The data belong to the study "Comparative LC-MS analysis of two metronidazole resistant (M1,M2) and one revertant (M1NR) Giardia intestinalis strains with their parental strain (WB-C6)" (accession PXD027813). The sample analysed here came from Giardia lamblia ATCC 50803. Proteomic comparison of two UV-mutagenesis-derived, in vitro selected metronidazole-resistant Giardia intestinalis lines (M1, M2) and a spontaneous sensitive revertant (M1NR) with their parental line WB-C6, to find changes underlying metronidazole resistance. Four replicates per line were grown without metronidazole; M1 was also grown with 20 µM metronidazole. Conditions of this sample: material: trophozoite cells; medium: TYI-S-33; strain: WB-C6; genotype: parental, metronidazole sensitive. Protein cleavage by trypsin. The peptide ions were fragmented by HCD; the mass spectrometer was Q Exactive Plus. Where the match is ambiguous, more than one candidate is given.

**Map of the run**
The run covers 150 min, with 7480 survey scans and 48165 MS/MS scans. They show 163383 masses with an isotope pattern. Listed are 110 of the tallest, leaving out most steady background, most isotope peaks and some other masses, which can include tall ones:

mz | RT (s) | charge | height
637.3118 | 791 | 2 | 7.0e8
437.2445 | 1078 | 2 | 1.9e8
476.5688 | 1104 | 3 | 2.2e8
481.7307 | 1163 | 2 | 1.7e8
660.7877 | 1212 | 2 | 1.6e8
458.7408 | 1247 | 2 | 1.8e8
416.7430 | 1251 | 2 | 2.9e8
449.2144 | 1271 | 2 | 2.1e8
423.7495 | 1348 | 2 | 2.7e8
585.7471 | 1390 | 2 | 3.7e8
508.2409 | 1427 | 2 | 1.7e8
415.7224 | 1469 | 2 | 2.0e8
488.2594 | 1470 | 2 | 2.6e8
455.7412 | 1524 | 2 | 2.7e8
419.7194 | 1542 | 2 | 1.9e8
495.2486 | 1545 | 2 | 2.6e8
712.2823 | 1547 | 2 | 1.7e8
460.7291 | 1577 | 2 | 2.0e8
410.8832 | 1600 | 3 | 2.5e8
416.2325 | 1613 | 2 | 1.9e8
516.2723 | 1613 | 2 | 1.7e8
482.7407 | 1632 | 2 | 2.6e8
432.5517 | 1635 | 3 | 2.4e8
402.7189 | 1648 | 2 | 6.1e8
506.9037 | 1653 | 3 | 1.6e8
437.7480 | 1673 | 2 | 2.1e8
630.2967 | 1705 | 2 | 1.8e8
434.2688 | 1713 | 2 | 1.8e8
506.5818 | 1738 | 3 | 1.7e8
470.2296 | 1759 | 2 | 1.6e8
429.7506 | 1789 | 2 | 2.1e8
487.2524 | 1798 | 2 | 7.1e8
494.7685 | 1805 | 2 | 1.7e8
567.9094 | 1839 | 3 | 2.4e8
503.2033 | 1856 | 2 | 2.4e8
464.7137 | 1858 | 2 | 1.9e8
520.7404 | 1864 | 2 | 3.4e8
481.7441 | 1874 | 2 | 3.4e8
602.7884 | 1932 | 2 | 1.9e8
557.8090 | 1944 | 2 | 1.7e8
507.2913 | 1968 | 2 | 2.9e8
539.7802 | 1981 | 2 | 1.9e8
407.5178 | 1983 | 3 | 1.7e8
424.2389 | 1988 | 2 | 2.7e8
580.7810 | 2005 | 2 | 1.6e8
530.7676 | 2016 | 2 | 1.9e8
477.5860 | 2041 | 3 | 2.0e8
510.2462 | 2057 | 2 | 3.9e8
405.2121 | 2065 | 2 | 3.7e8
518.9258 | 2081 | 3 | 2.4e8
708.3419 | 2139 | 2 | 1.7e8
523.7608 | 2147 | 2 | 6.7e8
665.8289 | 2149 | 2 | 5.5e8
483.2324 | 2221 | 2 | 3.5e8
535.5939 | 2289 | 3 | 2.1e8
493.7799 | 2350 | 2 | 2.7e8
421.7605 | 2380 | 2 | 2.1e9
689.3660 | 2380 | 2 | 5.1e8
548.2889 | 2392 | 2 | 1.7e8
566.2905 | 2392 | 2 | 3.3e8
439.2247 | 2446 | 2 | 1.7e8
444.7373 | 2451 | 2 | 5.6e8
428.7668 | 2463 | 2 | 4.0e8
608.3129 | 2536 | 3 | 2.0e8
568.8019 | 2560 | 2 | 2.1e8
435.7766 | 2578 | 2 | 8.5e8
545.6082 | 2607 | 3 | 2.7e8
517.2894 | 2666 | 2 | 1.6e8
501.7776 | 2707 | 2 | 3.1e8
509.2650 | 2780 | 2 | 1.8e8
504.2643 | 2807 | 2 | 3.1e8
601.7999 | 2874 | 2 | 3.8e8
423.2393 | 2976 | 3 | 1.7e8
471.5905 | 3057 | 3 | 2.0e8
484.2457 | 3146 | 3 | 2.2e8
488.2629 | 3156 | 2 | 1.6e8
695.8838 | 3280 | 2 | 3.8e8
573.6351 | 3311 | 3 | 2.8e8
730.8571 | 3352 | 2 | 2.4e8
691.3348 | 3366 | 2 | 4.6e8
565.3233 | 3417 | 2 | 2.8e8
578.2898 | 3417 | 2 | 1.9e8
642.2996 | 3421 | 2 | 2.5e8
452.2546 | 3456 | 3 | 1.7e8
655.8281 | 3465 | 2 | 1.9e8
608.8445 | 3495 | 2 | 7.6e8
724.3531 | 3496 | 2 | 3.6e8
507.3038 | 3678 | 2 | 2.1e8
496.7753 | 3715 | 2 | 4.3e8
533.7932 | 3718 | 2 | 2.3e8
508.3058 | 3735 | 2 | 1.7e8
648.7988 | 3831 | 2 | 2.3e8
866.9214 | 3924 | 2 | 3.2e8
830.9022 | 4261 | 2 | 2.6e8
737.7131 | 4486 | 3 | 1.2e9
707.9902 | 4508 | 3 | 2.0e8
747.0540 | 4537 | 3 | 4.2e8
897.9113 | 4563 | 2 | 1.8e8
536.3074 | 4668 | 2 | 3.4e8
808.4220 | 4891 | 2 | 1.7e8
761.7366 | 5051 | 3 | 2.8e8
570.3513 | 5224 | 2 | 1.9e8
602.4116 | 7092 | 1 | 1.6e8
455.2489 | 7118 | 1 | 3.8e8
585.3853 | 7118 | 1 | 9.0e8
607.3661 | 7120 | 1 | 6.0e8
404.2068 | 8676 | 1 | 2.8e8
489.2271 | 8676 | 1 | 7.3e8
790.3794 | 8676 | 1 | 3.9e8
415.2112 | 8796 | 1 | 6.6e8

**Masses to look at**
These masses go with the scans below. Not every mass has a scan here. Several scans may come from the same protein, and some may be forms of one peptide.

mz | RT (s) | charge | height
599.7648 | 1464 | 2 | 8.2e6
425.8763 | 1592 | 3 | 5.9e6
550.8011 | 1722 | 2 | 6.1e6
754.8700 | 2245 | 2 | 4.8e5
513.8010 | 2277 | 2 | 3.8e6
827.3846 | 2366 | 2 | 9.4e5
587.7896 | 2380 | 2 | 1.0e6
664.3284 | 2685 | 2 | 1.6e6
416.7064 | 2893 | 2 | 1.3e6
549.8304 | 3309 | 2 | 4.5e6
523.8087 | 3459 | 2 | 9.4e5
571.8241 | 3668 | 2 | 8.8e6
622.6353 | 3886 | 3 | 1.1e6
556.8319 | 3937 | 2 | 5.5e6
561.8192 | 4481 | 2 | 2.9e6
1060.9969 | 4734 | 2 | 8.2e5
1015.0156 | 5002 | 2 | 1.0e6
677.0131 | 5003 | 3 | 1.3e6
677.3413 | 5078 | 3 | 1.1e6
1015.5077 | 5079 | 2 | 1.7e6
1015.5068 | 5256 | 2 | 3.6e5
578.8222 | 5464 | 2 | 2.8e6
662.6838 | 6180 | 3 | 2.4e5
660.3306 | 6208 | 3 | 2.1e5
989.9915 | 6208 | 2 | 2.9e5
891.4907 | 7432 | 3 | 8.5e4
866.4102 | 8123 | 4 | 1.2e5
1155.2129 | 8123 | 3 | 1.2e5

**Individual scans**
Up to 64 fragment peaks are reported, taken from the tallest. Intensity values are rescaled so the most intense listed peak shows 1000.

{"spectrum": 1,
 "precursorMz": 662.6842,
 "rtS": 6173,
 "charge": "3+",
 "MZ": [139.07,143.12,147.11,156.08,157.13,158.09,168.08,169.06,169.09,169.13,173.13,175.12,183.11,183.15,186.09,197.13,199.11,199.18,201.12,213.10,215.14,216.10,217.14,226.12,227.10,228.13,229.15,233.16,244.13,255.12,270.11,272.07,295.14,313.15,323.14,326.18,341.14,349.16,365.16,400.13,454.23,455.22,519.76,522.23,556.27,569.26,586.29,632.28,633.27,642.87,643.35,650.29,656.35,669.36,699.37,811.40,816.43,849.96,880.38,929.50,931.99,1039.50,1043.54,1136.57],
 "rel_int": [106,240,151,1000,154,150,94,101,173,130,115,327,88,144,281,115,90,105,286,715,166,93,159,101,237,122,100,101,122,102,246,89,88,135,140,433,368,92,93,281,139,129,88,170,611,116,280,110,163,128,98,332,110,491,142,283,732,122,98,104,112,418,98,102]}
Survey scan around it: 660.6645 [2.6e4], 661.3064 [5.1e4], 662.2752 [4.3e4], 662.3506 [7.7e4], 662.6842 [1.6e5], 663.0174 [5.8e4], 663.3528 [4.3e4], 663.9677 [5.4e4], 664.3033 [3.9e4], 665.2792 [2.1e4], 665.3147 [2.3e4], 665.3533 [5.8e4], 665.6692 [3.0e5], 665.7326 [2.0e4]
Sequence: QGTALDDKLNIFLTELGH via the M+1 peak (99%)
Source protein: H/ACA ribonucleoprotein complex subunit 2 (GL50803_002825, A8BJG3)
Annotation: y1 at 156.08, y2 at 213.10, y3 at 326.18, y4 at 455.22, y5 at 556.27, y6 at 669.36, y7 at 816.43, y8 at 929.50, y9 at 1043.54, y11++ at 642.87, y15++ at 849.96, b2 at 186.09, b6 at 586.29, b2-H2O at 168.08, b2-NH3 at 169.06, b3-NH3 at 270.11, b4-NH3 at 341.14, b5-NH3 at 454.23, b6-NH3 at 569.26, b8-H2O at 811.40, b10-NH3 at 1039.50, b10-H2O++ at 519.76, a2 at 158.09, p-H2O+++ at 656.35, int. LT-H2O at 197.13, int. LT at 215.14, int. LN at 228.13, int. DK at 244.13

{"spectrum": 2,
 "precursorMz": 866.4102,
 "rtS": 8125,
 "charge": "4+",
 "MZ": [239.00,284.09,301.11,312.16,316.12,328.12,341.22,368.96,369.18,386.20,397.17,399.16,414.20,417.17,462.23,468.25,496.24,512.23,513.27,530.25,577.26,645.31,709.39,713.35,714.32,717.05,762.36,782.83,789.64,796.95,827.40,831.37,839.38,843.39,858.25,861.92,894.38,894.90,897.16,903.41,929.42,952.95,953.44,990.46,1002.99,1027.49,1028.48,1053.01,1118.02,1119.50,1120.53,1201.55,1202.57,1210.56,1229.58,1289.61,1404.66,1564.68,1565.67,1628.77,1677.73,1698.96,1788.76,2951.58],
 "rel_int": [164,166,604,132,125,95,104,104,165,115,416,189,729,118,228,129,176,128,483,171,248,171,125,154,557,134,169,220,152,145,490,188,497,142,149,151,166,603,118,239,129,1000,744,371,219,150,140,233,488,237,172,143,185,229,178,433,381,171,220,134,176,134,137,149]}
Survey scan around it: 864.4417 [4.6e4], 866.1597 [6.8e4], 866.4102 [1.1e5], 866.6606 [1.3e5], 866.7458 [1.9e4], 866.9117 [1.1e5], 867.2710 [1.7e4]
Sequence: GNELVAEDTIWETVVQLC(cam)DGLEYLHDNSNK via the M+1 peak (99%)
Source protein: non-specific serine/threonine protein kinase (GL50803_002483, A8B6J5)
Annotation: y4 at 462.23, y5 at 577.26, y6 at 714.32, y7 at 827.40, y8 at 990.46, y9 at 1119.50, y11 at 1289.61, y11++ at 645.31, y13 at 1564.68, y13++ at 782.83, y14 at 1677.73, y14++ at 839.38, y15++ at 903.41, y16++ at 952.95, y18++ at 1053.01, y20++ at 1210.56, b3 at 301.11, b4 at 414.20, b5 at 513.27, b7 at 713.35, b9 at 929.42, y15-NH3 at 1788.76, y15-NH3++ at 894.90, y20-H2O++ at 1201.55, b3-NH3 at 284.09, b4-NH3 at 397.17, b5-NH3 at 496.24, a4 at 386.20, int. NSN at 316.12, int. VQL at 341.22, y13 13C at 1565.67

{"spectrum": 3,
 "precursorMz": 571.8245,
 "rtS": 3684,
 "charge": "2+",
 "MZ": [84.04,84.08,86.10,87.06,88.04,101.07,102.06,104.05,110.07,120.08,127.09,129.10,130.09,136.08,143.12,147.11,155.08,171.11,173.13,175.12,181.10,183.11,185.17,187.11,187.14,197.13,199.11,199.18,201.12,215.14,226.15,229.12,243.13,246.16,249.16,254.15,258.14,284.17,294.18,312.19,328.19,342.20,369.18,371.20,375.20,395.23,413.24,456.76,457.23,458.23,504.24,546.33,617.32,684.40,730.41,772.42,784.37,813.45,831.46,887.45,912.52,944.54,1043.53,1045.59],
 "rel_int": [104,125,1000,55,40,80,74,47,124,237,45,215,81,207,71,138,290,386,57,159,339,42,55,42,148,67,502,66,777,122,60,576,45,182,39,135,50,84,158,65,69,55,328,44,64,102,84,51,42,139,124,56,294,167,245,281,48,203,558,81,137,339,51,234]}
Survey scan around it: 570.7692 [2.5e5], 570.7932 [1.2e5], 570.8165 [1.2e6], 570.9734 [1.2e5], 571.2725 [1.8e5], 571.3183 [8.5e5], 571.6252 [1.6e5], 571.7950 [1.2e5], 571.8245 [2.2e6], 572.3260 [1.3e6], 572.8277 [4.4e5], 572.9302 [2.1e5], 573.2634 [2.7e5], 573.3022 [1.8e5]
Sequence: DIVEIISSHK via the M+2 peak (90%)
Source protein: non-specific serine/threonine protein kinase (GL50803_002483, A8B6J5)
Annotation: y1 at 147.11, y2 at 284.17, y3 at 371.20, y4 at 458.23, y6 at 684.40, y7 at 813.45, y8 at 912.52, y8++ at 456.76, b2 at 229.12, b3 at 328.19, b4 at 457.23, y1-H2O at 129.10, y1-NH3 at 130.09, a1 at 88.04, a2 at 201.12, int. IVE at 342.20, imm E-H2O at 84.04, imm K-NH3 at 84.08, imm L/I at 86.10, imm E at 102.06, imm H at 110.07
Probable co-eluting peptide: PTITLIEEAR, 2+, precursor 571.82. Ions: y1 at 175.12, b2 at 199.11, y2 at 246.16, b3 at 312.19, y3 at 375.20, b4 at 413.24, y4 at 504.24, y5 at 617.32, y6 at 730.41, y7 at 831.46, y8 at 944.54, y9 at 1045.59

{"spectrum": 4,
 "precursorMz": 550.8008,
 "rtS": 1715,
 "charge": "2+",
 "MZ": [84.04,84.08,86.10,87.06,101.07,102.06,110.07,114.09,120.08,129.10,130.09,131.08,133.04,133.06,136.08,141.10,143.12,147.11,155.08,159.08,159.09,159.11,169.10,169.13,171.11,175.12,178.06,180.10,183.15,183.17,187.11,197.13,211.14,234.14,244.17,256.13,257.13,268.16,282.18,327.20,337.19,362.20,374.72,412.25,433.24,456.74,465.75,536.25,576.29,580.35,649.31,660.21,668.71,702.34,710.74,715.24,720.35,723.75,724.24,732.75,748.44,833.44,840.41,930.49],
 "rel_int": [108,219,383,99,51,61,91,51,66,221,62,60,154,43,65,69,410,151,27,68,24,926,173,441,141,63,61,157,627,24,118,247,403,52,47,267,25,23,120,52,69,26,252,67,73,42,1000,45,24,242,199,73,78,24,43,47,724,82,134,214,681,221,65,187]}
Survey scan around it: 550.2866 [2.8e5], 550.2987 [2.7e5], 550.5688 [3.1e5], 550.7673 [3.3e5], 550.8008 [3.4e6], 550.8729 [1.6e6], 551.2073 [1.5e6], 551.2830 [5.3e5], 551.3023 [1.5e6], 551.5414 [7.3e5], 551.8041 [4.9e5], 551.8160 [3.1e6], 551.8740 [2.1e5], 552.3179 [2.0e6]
Sequence: AVPLASEAQSK (99%)
Source protein: H/ACA ribonucleoprotein complex subunit 2 (GL50803_002825, A8BJG3)
Annotation: y1 at 147.11, y2 at 234.14, y3 at 362.20, y4 at 433.24, y6 at 649.31, y7 at 720.35, y8 at 833.44, y9 at 930.49, y9++ at 465.75, b2 at 171.11, b3 at 268.16, y1-H2O at 129.10, y1-NH3 at 130.09, y7-H2O at 702.34, y9-H2O++ at 456.74, a2 at 143.12, int. PLA at 282.18, imm E-H2O at 84.04, imm K-NH3 at 84.08, imm L/I at 86.10, imm Q at 101.07, imm E at 102.06

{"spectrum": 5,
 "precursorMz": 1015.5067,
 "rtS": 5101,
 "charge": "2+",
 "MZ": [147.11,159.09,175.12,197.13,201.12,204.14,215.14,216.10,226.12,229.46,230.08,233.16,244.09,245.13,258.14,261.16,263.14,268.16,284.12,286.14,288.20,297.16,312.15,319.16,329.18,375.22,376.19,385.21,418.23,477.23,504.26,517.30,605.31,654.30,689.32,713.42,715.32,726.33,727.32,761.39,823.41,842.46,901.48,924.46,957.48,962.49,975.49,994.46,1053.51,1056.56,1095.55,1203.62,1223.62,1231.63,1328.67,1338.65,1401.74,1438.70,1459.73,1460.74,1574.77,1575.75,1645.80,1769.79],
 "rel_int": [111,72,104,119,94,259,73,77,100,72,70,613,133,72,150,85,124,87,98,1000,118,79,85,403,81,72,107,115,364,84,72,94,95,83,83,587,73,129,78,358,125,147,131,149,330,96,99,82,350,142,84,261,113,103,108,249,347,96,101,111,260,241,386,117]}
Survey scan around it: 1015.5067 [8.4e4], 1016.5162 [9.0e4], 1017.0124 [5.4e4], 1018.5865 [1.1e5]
Sequence: DGLVAN(deam)GAQFVDEPVVVDGK (99%)
Source protein: Protein deglycase (GL50803_009088, A8B966)
Annotation: y1 at 147.11, y2 at 204.14, y3 at 319.16, y4 at 418.23, y5 at 517.30, y7 at 713.42, y8 at 842.46, y9 at 957.48, y10 at 1056.56, y11 at 1203.62, y14 at 1459.73, y15 at 1574.77, y16 at 1645.80, y16++ at 823.41, b3 at 286.14, b4 at 385.21, a3 at 258.14, int. PV at 197.13, int. AN(deam)G at 244.09, y14 13C at 1460.74

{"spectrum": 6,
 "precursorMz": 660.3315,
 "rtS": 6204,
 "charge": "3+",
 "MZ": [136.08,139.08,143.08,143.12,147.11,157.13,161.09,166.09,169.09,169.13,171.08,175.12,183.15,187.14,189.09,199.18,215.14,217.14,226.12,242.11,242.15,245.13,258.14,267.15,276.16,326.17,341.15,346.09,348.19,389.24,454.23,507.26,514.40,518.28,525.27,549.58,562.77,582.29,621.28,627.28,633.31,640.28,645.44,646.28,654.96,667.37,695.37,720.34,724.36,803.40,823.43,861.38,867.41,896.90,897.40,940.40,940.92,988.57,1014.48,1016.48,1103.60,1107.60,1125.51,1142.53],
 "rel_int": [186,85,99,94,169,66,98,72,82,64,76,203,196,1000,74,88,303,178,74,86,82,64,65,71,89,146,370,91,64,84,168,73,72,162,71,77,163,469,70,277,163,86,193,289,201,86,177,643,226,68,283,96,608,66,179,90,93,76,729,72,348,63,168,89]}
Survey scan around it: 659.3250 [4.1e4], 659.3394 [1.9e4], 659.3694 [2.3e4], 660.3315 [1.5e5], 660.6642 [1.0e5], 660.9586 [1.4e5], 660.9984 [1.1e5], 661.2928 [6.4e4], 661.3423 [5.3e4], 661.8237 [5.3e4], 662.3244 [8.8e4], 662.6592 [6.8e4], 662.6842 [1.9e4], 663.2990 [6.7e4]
Sequence: AAPGADLAGLQFFSDEIEK (99%)
Source protein: Signal recognition particle subunit SRP68 (GL50803_008916, A8BBT9)
Annotation: y1 at 147.11, y2 at 276.16, y3 at 389.24, y4 at 518.28, y5 at 633.31, y6 at 720.34, y7 at 867.41, y8 at 1014.48, y9 at 1142.53, b2 at 143.08, b9 at 724.36, y2-H2O at 258.14, y9-NH3 at 1125.51, y9-H2O++ at 562.77, int. APG at 226.12, int. LAG at 242.15, int. PGAD at 341.15, int. PGADL at 454.23, int. PGADLA at 525.27

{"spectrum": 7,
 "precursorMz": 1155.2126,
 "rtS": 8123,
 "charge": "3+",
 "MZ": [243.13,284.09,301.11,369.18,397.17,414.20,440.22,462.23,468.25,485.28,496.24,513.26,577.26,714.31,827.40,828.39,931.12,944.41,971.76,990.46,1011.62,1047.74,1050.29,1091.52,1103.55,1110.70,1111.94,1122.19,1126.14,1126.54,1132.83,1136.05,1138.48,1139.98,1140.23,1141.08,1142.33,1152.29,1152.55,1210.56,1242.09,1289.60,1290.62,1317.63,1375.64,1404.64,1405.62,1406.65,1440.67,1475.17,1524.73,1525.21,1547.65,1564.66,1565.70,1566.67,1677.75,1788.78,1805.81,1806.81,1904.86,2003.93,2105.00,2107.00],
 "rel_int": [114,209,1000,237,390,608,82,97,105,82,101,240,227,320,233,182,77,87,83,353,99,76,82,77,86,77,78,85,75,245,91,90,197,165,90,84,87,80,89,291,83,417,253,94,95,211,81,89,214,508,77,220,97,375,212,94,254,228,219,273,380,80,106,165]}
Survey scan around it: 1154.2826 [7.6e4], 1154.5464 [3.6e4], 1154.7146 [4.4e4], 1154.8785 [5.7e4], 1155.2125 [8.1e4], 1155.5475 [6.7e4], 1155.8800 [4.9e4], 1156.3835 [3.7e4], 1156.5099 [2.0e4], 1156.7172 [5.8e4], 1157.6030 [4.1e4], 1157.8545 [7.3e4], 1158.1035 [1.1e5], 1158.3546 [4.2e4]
Sequence: GNELVAEDTIWETVVQLC(cam)DGLEYLHDNSNK via the M+2 peak (98%)
Source protein: non-specific serine/threonine protein kinase (GL50803_002483, A8B6J5)
Annotation: y4 at 462.23, y5 at 577.26, y6 at 714.31, y7 at 827.40, y8 at 990.46, y11 at 1289.60, y12 at 1404.64, y13 at 1564.66, y14 at 1677.75, y15 at 1805.81, y16 at 1904.86, y17 at 2003.93, y18 at 2105.00, y20++ at 1210.56, y22++ at 1317.63, y25++ at 1475.17, y26++ at 1524.73, b3 at 301.11, b4 at 414.20, b5 at 513.26, y13-NH3 at 1547.65, y15-NH3 at 1788.78, y16-NH3++ at 944.41, b3-NH3 at 284.09, b4-NH3 at 397.17, b5-NH3 at 496.24, b13-H2O at 1440.67, int. EL at 243.13, y15 13C at 1806.81

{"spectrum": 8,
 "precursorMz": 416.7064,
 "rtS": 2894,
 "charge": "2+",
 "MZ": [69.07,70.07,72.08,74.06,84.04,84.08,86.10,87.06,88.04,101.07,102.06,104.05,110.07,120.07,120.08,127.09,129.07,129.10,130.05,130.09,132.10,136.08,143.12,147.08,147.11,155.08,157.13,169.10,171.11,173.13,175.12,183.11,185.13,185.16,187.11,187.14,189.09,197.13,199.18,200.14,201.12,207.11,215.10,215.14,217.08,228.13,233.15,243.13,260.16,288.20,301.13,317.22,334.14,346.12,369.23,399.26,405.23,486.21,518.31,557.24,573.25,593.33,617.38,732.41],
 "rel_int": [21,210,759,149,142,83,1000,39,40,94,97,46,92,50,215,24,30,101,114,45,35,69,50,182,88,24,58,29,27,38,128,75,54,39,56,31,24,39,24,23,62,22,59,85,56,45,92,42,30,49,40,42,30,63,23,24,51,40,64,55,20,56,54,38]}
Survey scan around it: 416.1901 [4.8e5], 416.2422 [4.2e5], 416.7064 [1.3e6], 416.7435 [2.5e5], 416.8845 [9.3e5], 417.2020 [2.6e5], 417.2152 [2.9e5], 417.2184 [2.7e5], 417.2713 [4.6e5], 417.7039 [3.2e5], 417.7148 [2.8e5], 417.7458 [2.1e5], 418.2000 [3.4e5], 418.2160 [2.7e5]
Sequence: TDELNLQ (95%)
Source protein: Dynein regulatory complex protein 12 (GL50803_003419, A8BJM8)
Annotation: y1 at 147.08, y2 at 260.16, b2 at 217.08, b3 at 346.12, b5 at 573.25, y1-H2O at 129.07, y1-NH3 at 130.05, y2-NH3 at 243.13, a1 at 74.06, a2 at 189.09, imm E-H2O at 84.04, imm L/I at 86.10, imm N at 87.06, imm D at 88.04, imm Q at 101.07, imm E at 102.06

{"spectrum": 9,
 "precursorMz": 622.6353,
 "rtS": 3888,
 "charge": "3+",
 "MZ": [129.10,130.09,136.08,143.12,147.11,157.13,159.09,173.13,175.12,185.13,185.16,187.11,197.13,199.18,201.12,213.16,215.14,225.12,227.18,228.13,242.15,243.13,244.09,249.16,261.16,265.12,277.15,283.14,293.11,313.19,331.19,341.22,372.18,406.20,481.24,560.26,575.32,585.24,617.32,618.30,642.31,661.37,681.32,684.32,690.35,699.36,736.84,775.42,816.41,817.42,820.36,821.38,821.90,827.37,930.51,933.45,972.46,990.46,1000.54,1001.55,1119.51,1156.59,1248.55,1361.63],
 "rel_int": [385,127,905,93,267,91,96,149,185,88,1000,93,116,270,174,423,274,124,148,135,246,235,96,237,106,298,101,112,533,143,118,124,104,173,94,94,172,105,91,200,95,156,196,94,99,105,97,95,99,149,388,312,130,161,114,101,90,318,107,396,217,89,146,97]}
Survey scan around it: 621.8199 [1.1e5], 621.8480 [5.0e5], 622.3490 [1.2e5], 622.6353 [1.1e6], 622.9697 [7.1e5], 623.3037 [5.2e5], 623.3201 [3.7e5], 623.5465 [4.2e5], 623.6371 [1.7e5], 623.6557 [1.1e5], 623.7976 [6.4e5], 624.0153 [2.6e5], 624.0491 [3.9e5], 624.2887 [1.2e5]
Sequence: VLYELEEGISDHNGYK (99%)
Source protein: non-specific serine/threonine protein kinase (GL50803_002483, A8B6J5)
Annotation: y1 at 147.11, y4 at 481.24, y5 at 618.30, y7 at 820.36, y9 at 990.46, y10 at 1119.51, y10++ at 560.26, y11 at 1248.55, y12 at 1361.63, y12++ at 681.32, y14++ at 827.37, b2 at 213.16, b8 at 933.45, y1-H2O at 129.10, y1-NH3 at 130.09, y9-H2O at 972.46, y13-H2O++ at 736.84, a2 at 185.16, int. IS-CO at 173.13, int. IS at 201.12, int. EL-CO at 215.14, int. EL-H2O at 225.12, int. EL at 243.13, int. LY-CO at 249.16, int. YE-CO at 265.12, int. LY at 277.15, int. YE at 293.11, int. ELE at 372.18, int. LYE at 406.20, imm Y at 136.08

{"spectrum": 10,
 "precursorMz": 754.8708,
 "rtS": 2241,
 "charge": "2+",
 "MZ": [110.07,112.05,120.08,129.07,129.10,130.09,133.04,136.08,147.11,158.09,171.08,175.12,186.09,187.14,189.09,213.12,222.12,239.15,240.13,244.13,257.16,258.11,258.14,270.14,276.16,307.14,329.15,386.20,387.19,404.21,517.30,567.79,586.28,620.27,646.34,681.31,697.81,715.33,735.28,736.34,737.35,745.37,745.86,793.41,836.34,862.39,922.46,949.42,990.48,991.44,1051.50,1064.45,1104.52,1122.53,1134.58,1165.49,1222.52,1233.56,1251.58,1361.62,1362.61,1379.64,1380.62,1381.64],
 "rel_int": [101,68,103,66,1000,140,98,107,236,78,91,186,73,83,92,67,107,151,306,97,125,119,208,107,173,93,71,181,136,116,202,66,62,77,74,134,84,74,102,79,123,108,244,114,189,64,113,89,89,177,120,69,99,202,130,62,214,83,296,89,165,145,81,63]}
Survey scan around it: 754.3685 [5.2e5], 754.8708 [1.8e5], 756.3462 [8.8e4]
Sequence: KQEAEEFELQEK via the M+1 peak (99%)
Source protein: Dynein regulatory complex protein 12 (GL50803_003419, A8BJM8)
Annotation: y1 at 147.11, y2 at 276.16, y3 at 404.21, y4 at 517.30, y5 at 646.34, y6 at 793.41, y7 at 922.46, y8 at 1051.50, y9 at 1122.53, y10 at 1251.58, y11 at 1379.64, b2 at 257.16, b3 at 386.20, b5 at 586.28, b6 at 715.33, b7 at 862.39, b8 at 991.44, b9 at 1104.52, b11 at 1361.62, b11++ at 681.31, y1-H2O at 129.10, y1-NH3 at 130.09, y2-H2O at 258.14, y3-NH3 at 387.19, y10-H2O at 1233.56, y11-NH3 at 1362.61, b2-H2O at 239.15, b2-NH3 at 240.13, p-H2O++ at 745.37, p-NH3++ at 745.86, int. QE at 258.11, int. QEA at 329.15, imm F at 120.08

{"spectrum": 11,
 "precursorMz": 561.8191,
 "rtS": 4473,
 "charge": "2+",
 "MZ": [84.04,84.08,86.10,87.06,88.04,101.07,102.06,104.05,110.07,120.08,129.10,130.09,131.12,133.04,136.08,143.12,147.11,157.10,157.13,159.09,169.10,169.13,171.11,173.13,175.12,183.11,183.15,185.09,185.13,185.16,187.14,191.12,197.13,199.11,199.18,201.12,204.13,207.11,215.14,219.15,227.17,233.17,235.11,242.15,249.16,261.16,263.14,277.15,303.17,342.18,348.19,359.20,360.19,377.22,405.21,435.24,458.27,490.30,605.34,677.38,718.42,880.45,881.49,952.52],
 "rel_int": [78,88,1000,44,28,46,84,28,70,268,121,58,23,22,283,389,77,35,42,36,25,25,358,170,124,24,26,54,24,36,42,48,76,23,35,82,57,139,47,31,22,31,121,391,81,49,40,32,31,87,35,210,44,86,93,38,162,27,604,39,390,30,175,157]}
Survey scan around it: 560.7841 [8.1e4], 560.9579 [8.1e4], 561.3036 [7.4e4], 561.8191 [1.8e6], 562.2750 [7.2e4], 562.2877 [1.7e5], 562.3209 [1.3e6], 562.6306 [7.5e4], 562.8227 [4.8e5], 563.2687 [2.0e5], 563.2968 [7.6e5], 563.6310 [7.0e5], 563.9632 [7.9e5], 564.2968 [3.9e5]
Sequence: GIAYIFVPSR (99%)
Source protein: H/ACA ribonucleoprotein complex subunit 2 (GL50803_002825, A8BJG3)
Annotation: y1 at 175.12, y3 at 359.20, y4 at 458.27, y5 at 605.34, y5++ at 303.17, y6 at 718.42, y7 at 881.49, y8 at 952.52, b2 at 171.11, b3 at 242.15, b4 at 405.21, y3-NH3 at 342.18, a2 at 143.12, a4 at 377.22, int. PS-CO at 157.10, int. IA-CO at 157.13, int. VP-CO at 169.13, int. PS at 185.09, int. IA at 185.13, int. VP at 197.13, int. AY-CO at 207.11, int. IF-CO at 233.17, int. AY at 235.11, int. YI-CO at 249.16, int. IF at 261.16, int. YI at 277.15, int. IAY at 348.19, imm L/I at 86.10, imm F at 120.08, imm Y at 136.08

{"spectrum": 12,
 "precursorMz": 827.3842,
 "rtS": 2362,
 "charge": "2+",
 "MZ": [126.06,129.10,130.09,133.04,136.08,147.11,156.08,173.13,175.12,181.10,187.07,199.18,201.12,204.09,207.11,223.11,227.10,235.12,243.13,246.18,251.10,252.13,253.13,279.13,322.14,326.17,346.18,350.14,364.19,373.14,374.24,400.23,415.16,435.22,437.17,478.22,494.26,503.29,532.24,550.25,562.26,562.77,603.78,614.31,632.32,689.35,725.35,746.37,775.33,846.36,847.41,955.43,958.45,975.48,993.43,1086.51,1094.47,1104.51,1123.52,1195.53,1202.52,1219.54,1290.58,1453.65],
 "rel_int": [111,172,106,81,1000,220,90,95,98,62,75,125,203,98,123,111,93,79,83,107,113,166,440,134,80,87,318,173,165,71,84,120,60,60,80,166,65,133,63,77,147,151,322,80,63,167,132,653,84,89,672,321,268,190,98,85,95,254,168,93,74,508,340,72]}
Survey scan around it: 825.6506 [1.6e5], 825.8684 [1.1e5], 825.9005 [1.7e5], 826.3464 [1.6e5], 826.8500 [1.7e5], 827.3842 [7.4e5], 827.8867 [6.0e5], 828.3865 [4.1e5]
Sequence: LSYADEQTGGEEQVK (99%)
Source protein: Uncharacterized protein (GL50803_002548, D3KHW1)
Annotation: y1 at 147.11, y2 at 246.18, y3 at 374.24, y4 at 503.29, y5 at 632.32, y6 at 689.35, y7 at 746.37, y8 at 847.41, y9 at 975.48, y10 at 1104.51, y11 at 1219.54, y12 at 1290.58, y13 at 1453.65, b2 at 201.12, b3 at 364.19, b4 at 435.22, b5 at 550.25, y1-H2O at 129.10, y1-NH3 at 130.09, y5-H2O at 614.31, y9-NH3 at 958.45, y10-H2O at 1086.51, y11-NH3 at 1202.52, b3-H2O at 346.18, b5-H2O at 532.24, a2 at 173.13, int. AD at 187.07, int. SY-CO at 223.11, int. SY at 251.10, int. SYA at 322.14, int. YAD at 350.14, int. DEQ at 373.14, int. SYAD at 437.17, imm Y at 136.08

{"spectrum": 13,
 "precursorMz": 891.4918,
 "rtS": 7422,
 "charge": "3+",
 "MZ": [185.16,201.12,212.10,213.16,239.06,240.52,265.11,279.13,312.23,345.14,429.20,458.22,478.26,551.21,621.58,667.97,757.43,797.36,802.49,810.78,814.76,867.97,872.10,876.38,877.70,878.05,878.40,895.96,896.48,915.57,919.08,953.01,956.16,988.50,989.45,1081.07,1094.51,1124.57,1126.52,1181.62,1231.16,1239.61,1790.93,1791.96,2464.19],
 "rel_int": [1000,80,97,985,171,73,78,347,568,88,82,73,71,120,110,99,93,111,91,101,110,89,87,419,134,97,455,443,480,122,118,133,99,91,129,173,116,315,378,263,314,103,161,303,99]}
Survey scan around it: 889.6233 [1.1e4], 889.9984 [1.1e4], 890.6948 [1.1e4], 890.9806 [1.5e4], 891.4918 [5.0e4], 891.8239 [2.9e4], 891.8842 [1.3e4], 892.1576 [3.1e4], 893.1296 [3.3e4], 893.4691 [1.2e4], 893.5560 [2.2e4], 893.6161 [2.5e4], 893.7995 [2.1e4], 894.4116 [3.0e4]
Sequence: LVVLSADALPLELVLHLPEVC(cam)EDK (90%)
Source protein: H/ACA ribonucleoprotein complex subunit 2 (GL50803_002825, A8BJG3)
Annotation: y4 at 551.21, y7 at 876.38, y8 at 989.45, y9 at 1126.52, y10 at 1239.61, y15 at 1790.93, y15++ at 895.96, y19++ at 1081.07, y20++ at 1124.57, b2 at 213.16, b3 at 312.23, a2 at 185.16, int. LS at 201.12, int. SADA at 345.14

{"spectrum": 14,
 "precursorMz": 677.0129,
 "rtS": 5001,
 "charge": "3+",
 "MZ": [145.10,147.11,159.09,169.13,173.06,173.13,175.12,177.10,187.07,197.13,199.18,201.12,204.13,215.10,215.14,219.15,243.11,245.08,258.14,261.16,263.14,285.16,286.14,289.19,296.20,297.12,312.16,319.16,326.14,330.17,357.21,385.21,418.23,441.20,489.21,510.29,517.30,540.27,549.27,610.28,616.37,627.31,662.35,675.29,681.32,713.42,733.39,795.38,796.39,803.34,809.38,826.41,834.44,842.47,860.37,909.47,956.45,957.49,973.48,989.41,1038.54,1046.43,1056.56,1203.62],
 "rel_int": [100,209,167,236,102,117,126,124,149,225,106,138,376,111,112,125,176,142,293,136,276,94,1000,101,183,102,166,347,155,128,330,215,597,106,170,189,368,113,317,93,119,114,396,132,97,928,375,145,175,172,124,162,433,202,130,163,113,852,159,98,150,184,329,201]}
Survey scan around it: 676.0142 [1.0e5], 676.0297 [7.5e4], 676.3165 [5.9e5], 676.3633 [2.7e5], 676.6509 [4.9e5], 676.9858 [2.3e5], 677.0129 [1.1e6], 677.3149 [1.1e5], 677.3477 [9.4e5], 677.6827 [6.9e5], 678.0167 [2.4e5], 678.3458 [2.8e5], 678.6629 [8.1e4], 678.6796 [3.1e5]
Relative to scan 5, this peptide measures about 0.98 Da lighter. The peaks in common include scan 5's y3, y4, y5, y7, y8, y9, y10 and y11.
Sequence: DGLVANGAQFVDEPVVVDGK (99%)
Source protein: Protein deglycase (GL50803_009088, A8B966)
Annotation: y1 at 147.11, y2 at 204.13, y3 at 319.16, y4 at 418.23, y5 at 517.30, y6 at 616.37, y7 at 713.42, y7++ at 357.21, y8 at 842.47, y9 at 957.49, y10 at 1056.56, y11 at 1203.62, b2 at 173.06, b3 at 286.14, b4 at 385.21, b7 at 627.31, b9 at 826.41, b10 at 973.48, b7-NH3 at 610.28, b8-NH3 at 681.32, b9-NH3 at 809.38, b10-NH3 at 956.45, a3 at 258.14, int. PV-CO at 169.13, int. PV at 197.13, int. VD at 215.10, int. ANG at 243.11, int. DE at 245.08, int. VAN at 285.16, int. PVV at 296.20, int. VDEP at 441.20, int. PVVVD at 510.29

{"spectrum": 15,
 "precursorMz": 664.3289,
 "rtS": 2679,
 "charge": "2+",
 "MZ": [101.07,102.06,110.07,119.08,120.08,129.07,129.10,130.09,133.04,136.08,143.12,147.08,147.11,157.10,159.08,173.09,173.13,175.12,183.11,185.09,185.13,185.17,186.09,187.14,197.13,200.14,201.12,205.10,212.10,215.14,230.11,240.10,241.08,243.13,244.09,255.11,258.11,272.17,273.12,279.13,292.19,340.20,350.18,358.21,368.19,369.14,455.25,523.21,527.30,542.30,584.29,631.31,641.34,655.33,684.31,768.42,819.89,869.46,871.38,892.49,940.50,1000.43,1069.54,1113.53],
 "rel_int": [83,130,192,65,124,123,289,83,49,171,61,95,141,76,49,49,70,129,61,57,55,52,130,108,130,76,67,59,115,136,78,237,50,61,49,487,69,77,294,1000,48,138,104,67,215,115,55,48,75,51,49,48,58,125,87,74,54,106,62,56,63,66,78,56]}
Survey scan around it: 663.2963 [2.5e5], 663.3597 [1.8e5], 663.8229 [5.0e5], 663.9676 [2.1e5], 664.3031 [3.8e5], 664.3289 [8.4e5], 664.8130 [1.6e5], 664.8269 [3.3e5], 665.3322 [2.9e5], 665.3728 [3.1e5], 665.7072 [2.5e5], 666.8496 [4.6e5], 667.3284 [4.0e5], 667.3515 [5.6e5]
Sequence: LTLEDDNPGTPR (90%)
Source protein: non-specific serine/threonine protein kinase (GL50803_002483, A8B6J5)
Annotation: y1 at 175.12, y2 at 272.17, y5 at 527.30, y6 at 641.34, y8 at 871.38, y9 at 1000.43, y10 at 1113.53, b2 at 215.14, b2-H2O at 197.13, a2 at 187.14, p-H2O++ at 655.33, imm E at 102.06

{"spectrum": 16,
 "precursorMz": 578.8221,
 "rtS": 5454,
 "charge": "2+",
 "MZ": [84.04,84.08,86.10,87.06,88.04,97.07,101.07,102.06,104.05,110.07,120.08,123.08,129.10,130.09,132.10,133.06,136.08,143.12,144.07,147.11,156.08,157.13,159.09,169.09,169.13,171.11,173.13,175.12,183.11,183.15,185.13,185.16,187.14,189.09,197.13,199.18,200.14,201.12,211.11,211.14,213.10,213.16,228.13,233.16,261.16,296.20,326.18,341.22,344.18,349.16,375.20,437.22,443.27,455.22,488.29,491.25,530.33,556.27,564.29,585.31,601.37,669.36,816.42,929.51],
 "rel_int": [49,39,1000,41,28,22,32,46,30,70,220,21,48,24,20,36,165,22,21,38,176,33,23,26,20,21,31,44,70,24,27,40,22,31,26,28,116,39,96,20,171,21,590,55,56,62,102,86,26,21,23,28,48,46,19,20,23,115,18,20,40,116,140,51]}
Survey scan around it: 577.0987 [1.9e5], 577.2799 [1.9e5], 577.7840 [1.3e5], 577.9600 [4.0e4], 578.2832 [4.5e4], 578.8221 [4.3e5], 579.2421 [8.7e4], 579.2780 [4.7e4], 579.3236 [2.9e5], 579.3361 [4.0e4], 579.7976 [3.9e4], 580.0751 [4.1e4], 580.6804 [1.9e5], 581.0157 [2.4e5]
Sequence: LNIFLTELGH (99%)
Source protein: H/ACA ribonucleoprotein complex subunit 2 (GL50803_002825, A8BJG3)
Annotation: y1 at 156.08, y2 at 213.10, y3 at 326.18, y4 at 455.22, y5 at 556.27, y6 at 669.36, y7 at 816.42, y8 at 929.51, b2 at 228.13, b3 at 341.22, b4 at 488.29, b5 at 601.37, y4-H2O at 437.22, b2-NH3 at 211.11, a2 at 200.14, int. LG-CO at 143.12, int. LG at 171.11, int. IF-CO at 233.16, int. IF at 261.16, int. LTE at 344.18, int. NIF at 375.20, int. FLTE at 491.25, imm E-H2O at 84.04, imm L/I at 86.10, imm N at 87.06, imm E at 102.06, imm H at 110.07, imm F at 120.08

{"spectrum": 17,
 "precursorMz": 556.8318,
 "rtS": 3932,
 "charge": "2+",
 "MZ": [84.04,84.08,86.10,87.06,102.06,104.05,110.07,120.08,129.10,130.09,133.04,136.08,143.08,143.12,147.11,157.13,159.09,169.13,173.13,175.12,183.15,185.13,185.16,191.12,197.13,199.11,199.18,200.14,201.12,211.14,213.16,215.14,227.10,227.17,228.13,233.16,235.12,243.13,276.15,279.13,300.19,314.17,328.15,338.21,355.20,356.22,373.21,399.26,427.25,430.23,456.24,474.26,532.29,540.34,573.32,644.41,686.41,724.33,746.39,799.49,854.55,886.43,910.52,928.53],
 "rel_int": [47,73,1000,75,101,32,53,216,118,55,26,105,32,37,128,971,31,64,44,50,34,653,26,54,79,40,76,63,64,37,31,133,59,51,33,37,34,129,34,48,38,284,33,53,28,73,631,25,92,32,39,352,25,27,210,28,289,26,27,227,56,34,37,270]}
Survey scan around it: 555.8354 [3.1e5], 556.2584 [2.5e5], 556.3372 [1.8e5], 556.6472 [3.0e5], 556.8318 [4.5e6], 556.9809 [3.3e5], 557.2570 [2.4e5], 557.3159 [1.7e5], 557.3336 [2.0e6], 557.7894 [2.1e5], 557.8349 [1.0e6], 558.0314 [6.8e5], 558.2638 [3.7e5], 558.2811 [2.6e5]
Sequence: ALELLVTPEK (99%)
Source protein: Protein deglycase (GL50803_009088, A8B966)
Annotation: y1 at 147.11, y2 at 276.15, y3 at 373.21, y4 at 474.26, y5 at 573.32, y6 at 686.41, y7 at 799.49, y8 at 928.53, b2 at 185.13, b3 at 314.17, b4 at 427.25, b5 at 540.34, y1-H2O at 129.10, y1-NH3 at 130.09, y3-H2O at 355.20, y4-H2O at 456.24, y8-H2O at 910.52, a2 at 157.13, a4 at 399.26, int. VT-CO at 173.13, int. LV-CO at 185.16, int. TP at 199.11, int. LL-CO at 199.18, int. VT at 201.12, int. LV at 213.16, int. LE-CO at 215.14, int. PE at 227.10, int. LL at 227.17, int. LE at 243.13, int. TPE at 328.15, int. LEL-H2O at 338.21, int. LEL at 356.22, imm E-H2O at 84.04, imm K-NH3 at 84.08, imm L/I at 86.10, imm E at 102.06

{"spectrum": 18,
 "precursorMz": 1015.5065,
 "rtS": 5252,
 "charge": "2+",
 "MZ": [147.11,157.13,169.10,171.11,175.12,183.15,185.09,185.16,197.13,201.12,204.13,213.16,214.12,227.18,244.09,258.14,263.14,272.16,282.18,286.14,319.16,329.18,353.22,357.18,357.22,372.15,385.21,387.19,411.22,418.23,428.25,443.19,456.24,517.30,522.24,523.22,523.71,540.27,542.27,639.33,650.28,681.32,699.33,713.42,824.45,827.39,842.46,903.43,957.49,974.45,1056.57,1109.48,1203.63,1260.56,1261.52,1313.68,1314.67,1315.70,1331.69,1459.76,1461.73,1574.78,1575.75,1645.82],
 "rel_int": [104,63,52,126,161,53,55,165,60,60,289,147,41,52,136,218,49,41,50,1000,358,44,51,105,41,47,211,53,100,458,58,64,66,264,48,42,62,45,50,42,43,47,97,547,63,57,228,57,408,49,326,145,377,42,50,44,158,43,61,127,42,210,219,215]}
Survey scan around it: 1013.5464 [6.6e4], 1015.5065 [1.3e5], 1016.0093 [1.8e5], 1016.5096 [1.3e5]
The same precursor as scan 5, but 3 min later. Shared peaks include that scan's y5, y7, y8, y9, y10, y11, y15 and y16.
Sequence: DGLVAN(deam)GAQFVDEPVVVDGK (99%)
Source protein: Protein deglycase (GL50803_009088, A8B966)
Annotation: y1 at 147.11, y2 at 204.13, y3 at 319.16, y4 at 418.23, y5 at 517.30, y7 at 713.42, y8 at 842.46, y9 at 957.49, y10 at 1056.57, y11 at 1203.63, y12 at 1331.69, y14 at 1459.76, y15 at 1574.78, y16 at 1645.82, b3 at 286.14, b4 at 385.21, b5 at 456.24, b8 at 699.33, b9 at 827.39, b10 at 974.45, y8-H2O at 824.45, y12-H2O at 1313.68, y12-NH3 at 1314.67, b8-H2O at 681.32, a3 at 258.14, a4 at 357.22, a5 at 428.25, int. GL at 171.11, int. LV-CO at 185.16, int. PV at 197.13, int. LV at 213.16, int. AN(deam)G at 244.09, int. N(deam)GAQ at 372.15

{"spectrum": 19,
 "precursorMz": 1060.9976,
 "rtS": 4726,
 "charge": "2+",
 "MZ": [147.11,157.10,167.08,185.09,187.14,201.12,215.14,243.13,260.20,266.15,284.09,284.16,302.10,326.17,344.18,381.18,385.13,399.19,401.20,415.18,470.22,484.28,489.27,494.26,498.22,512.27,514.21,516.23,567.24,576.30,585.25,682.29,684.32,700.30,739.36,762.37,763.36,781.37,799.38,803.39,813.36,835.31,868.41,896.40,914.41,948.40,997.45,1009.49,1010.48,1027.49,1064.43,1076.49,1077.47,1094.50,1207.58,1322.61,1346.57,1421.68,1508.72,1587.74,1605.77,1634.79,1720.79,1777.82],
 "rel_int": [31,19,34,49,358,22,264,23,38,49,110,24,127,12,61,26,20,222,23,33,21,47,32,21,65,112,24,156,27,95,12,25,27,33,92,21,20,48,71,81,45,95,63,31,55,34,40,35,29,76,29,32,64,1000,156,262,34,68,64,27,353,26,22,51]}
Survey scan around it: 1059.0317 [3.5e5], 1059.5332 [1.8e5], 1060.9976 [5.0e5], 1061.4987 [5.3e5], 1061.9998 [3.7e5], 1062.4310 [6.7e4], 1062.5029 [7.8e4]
Sequence: TLEGDPSVDIPEEYSNDLK (99%)
Source protein: non-specific serine/threonine protein kinase (GL50803_002483, A8B6J5)
Annotation: y1 at 147.11, y2 at 260.20, y4 at 489.27, y5 at 576.30, y6 at 739.36, y7 at 868.41, y8 at 997.45, y9 at 1094.50, y10 at 1207.58, y11 at 1322.61, y12 at 1421.68, y13 at 1508.72, y14 at 1605.77, y14++ at 803.39, y15 at 1720.79, y16 at 1777.82, b2 at 215.14, b3 at 344.18, b4 at 401.20, b5 at 516.23, b8 at 799.38, b9 at 914.41, b10 at 1027.49, y9-H2O at 1076.49, y9-NH3 at 1077.47, b3-H2O at 326.17, b5-H2O at 498.22, b8-H2O at 781.37, b9-H2O at 896.40, b10-H2O at 1009.49, a2 at 187.14, int. PS-CO at 157.10, int. PS-H2O at 167.08, int. PS at 185.09, int. LE at 243.13, int. PSV-H2O at 266.15, int. EGD-H2O at 284.09, int. PSV at 284.16, int. EGD at 302.10, int. DPSV at 399.19, int. LEGD at 415.18, int. PSVDI at 512.27

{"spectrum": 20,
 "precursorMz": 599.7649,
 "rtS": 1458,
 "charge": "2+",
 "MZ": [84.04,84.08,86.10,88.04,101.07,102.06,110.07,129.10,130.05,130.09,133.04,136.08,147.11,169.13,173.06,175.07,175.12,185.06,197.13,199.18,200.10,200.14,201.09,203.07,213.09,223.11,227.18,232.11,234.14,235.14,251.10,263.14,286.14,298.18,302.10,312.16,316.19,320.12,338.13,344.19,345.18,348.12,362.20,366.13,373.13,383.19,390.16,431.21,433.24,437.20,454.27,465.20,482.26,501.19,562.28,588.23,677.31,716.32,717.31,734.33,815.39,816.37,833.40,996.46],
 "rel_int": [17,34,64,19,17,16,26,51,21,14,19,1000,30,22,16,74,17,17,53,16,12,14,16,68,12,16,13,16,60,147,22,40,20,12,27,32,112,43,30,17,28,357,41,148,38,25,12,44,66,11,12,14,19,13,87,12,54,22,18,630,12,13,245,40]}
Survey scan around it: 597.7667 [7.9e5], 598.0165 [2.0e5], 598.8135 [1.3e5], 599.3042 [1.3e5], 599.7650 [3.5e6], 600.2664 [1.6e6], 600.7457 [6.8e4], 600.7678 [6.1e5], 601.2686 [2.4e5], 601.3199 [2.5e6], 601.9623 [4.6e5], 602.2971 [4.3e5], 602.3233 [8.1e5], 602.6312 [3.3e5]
Sequence: not identified

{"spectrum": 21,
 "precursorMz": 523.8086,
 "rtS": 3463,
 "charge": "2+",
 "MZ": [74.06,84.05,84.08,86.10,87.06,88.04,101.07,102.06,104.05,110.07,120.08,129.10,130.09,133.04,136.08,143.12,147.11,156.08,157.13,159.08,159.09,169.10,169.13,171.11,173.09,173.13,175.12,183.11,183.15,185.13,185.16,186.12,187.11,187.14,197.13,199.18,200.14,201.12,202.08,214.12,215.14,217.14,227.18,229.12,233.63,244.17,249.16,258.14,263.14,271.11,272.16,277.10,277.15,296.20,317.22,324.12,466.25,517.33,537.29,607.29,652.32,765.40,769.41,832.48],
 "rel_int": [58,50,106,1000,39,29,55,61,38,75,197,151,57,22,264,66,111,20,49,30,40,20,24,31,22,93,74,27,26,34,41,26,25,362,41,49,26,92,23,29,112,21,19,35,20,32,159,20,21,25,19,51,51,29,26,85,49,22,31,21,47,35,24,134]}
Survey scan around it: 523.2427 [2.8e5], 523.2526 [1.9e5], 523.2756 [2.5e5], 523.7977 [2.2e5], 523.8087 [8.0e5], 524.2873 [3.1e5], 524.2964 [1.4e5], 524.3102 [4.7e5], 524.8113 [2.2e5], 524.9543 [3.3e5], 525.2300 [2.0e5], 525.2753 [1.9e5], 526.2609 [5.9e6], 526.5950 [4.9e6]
Sequence: TLSEVSIGLK (90%)
Source protein: Signal recognition particle subunit SRP68 (GL50803_008916, A8BBT9)
Annotation: y1 at 147.11, y3 at 317.22, y5 at 517.33, y8 at 832.48, b2 at 215.14, y1-H2O at 129.10, y1-NH3 at 130.09, b2-H2O at 197.13, b8-H2O at 769.41, a1 at 74.06, a2 at 187.14, int. IG-CO at 143.12, int. VS-H2O at 169.10, int. IG at 171.11, int. LS-CO at 173.13, int. LS-H2O at 183.11, int. VS at 187.11, int. LS at 201.12, int. EV at 229.12, int. SIG at 258.14, imm E-H2O at 84.05, imm K-NH3 at 84.08, imm L/I at 86.10, imm E at 102.06

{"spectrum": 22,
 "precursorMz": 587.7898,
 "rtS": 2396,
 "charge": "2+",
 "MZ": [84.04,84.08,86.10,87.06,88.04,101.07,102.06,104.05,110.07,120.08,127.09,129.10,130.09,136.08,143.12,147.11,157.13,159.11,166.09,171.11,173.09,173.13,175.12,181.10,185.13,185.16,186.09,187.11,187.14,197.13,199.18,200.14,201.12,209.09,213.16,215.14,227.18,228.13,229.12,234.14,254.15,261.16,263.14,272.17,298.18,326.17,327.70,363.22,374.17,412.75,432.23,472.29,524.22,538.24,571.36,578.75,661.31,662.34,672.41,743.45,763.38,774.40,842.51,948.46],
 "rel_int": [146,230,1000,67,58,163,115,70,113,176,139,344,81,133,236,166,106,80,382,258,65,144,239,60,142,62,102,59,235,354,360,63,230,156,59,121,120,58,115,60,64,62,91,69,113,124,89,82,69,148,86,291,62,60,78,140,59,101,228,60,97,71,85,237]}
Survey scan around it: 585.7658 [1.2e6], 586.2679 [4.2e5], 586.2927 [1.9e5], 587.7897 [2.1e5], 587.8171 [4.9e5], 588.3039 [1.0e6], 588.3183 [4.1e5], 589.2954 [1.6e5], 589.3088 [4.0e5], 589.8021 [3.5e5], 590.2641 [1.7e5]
Sequence: ANSQLEDEIR (75%); or NSQALYTYSK (5%)
Source protein: Uncharacterized protein (GL50803_00137705, A0A644F9K3), if the peptide is right
Annotation (top candidate): y1 at 175.12, y5 at 661.31, y6 at 774.40, b2 at 186.09, imm E-H2O at 84.04, imm L/I at 86.10, imm N at 87.06, imm D at 88.04, imm Q at 101.07, imm E at 102.06

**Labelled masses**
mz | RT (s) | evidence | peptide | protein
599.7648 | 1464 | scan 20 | not assigned | -
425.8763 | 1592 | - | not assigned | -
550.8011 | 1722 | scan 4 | AVPLASEAQSK | H/ACA ribonucleoprotein complex subunit 2 (A8BJG3)
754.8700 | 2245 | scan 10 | KQEAEEFELQEK via the M+1 peak | Dynein regulatory complex protein 12 (A8BJM8)
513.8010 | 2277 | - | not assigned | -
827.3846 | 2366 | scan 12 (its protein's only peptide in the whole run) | LSYADEQTGGEEQVK | Uncharacterized protein (D3KHW1) (rests on one peptide)
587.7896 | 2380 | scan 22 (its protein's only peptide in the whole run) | ANSQLEDEIR (uncertain) | Uncharacterized protein (A0A644F9K3), if the peptide is right (rests on one peptide)
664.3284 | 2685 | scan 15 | LTLEDDNPGTPR | non-specific serine/threonine protein kinase (A8B6J5)
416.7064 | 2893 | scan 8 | TDELNLQ | Dynein regulatory complex protein 12 (A8BJM8)
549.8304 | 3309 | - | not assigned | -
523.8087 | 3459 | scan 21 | TLSEVSIGLK | Signal recognition particle subunit SRP68 (A8BBT9)
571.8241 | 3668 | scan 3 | DIVEIISSHK via the M+2 peak | non-specific serine/threonine protein kinase (A8B6J5)
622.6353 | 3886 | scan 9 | VLYELEEGISDHNGYK | non-specific serine/threonine protein kinase (A8B6J5)
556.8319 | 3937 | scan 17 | ALELLVTPEK | Protein deglycase (A8B966)
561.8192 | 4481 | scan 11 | GIAYIFVPSR | H/ACA ribonucleoprotein complex subunit 2 (A8BJG3)
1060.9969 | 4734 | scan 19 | TLEGDPSVDIPEEYSNDLK | non-specific serine/threonine protein kinase (A8B6J5)
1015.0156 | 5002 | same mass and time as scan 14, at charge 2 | DGLVANGAQFVDEPVVVDGK | Protein deglycase (A8B966)
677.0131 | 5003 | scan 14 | DGLVANGAQFVDEPVVVDGK | Protein deglycase (A8B966)
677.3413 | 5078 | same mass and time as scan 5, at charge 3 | DGLVAN(deam)GAQFVDEPVVVDGK | Protein deglycase (A8B966)
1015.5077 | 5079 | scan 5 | DGLVAN(deam)GAQFVDEPVVVDGK | Protein deglycase (A8B966)
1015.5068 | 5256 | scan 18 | DGLVAN(deam)GAQFVDEPVVVDGK | Protein deglycase (A8B966)
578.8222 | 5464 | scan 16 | LNIFLTELGH | H/ACA ribonucleoprotein complex subunit 2 (A8BJG3)
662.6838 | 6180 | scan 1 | QGTALDDKLNIFLTELGH via the M+1 peak | H/ACA ribonucleoprotein complex subunit 2 (A8BJG3)
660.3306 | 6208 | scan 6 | AAPGADLAGLQFFSDEIEK | Signal recognition particle subunit SRP68 (A8BBT9)
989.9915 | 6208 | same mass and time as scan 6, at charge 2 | AAPGADLAGLQFFSDEIEK | Signal recognition particle subunit SRP68 (A8BBT9)
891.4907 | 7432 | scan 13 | LVVLSADALPLELVLHLPEVC(cam)EDK | H/ACA ribonucleoprotein complex subunit 2 (A8BJG3)
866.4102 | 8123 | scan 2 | GNELVAEDTIWETVVQLC(cam)DGLEYLHDNSNK via the M+1 peak | non-specific serine/threonine protein kinase (A8B6J5)
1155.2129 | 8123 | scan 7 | GNELVAEDTIWETVVQLC(cam)DGLEYLHDNSNK via the M+2 peak | non-specific serine/threonine protein kinase (A8B6J5)

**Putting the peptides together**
- Scans 1, 4, 11, 13 and 16: 5 peptides of H/ACA ribonucleoprotein complex subunit 2 (GL50803_002825, A8BJG3). These scans cover residues 6-16, 49-82 and 105-122 of its 122 residues.
- Scans 2, 3, 7, 9, 15 and 19: 5 peptides of non-specific serine/threonine protein kinase (GL50803_002483, A8B6J5). These scans cover residues 101-130, 217-235, 373-384, 466-481 and 500-509 of its 509 residues.
- Scans 5, 14, 17 and 18: 2 peptides of Protein deglycase (GL50803_009088, A8B966). These scans cover residues 126-145 and 162-171 of its 186 residues.
- Scans 6 and 21: 2 peptides of Signal recognition particle subunit SRP68 (GL50803_008916, A8BBT9). These scans cover residues 168-186 and 303-312 of its 607 residues.
- Scans 8 and 10: 2 peptides of Dynein regulatory complex protein 12 (GL50803_003419, A8BJM8). These scans cover residues 12-23 and 167-173 of its 173 residues.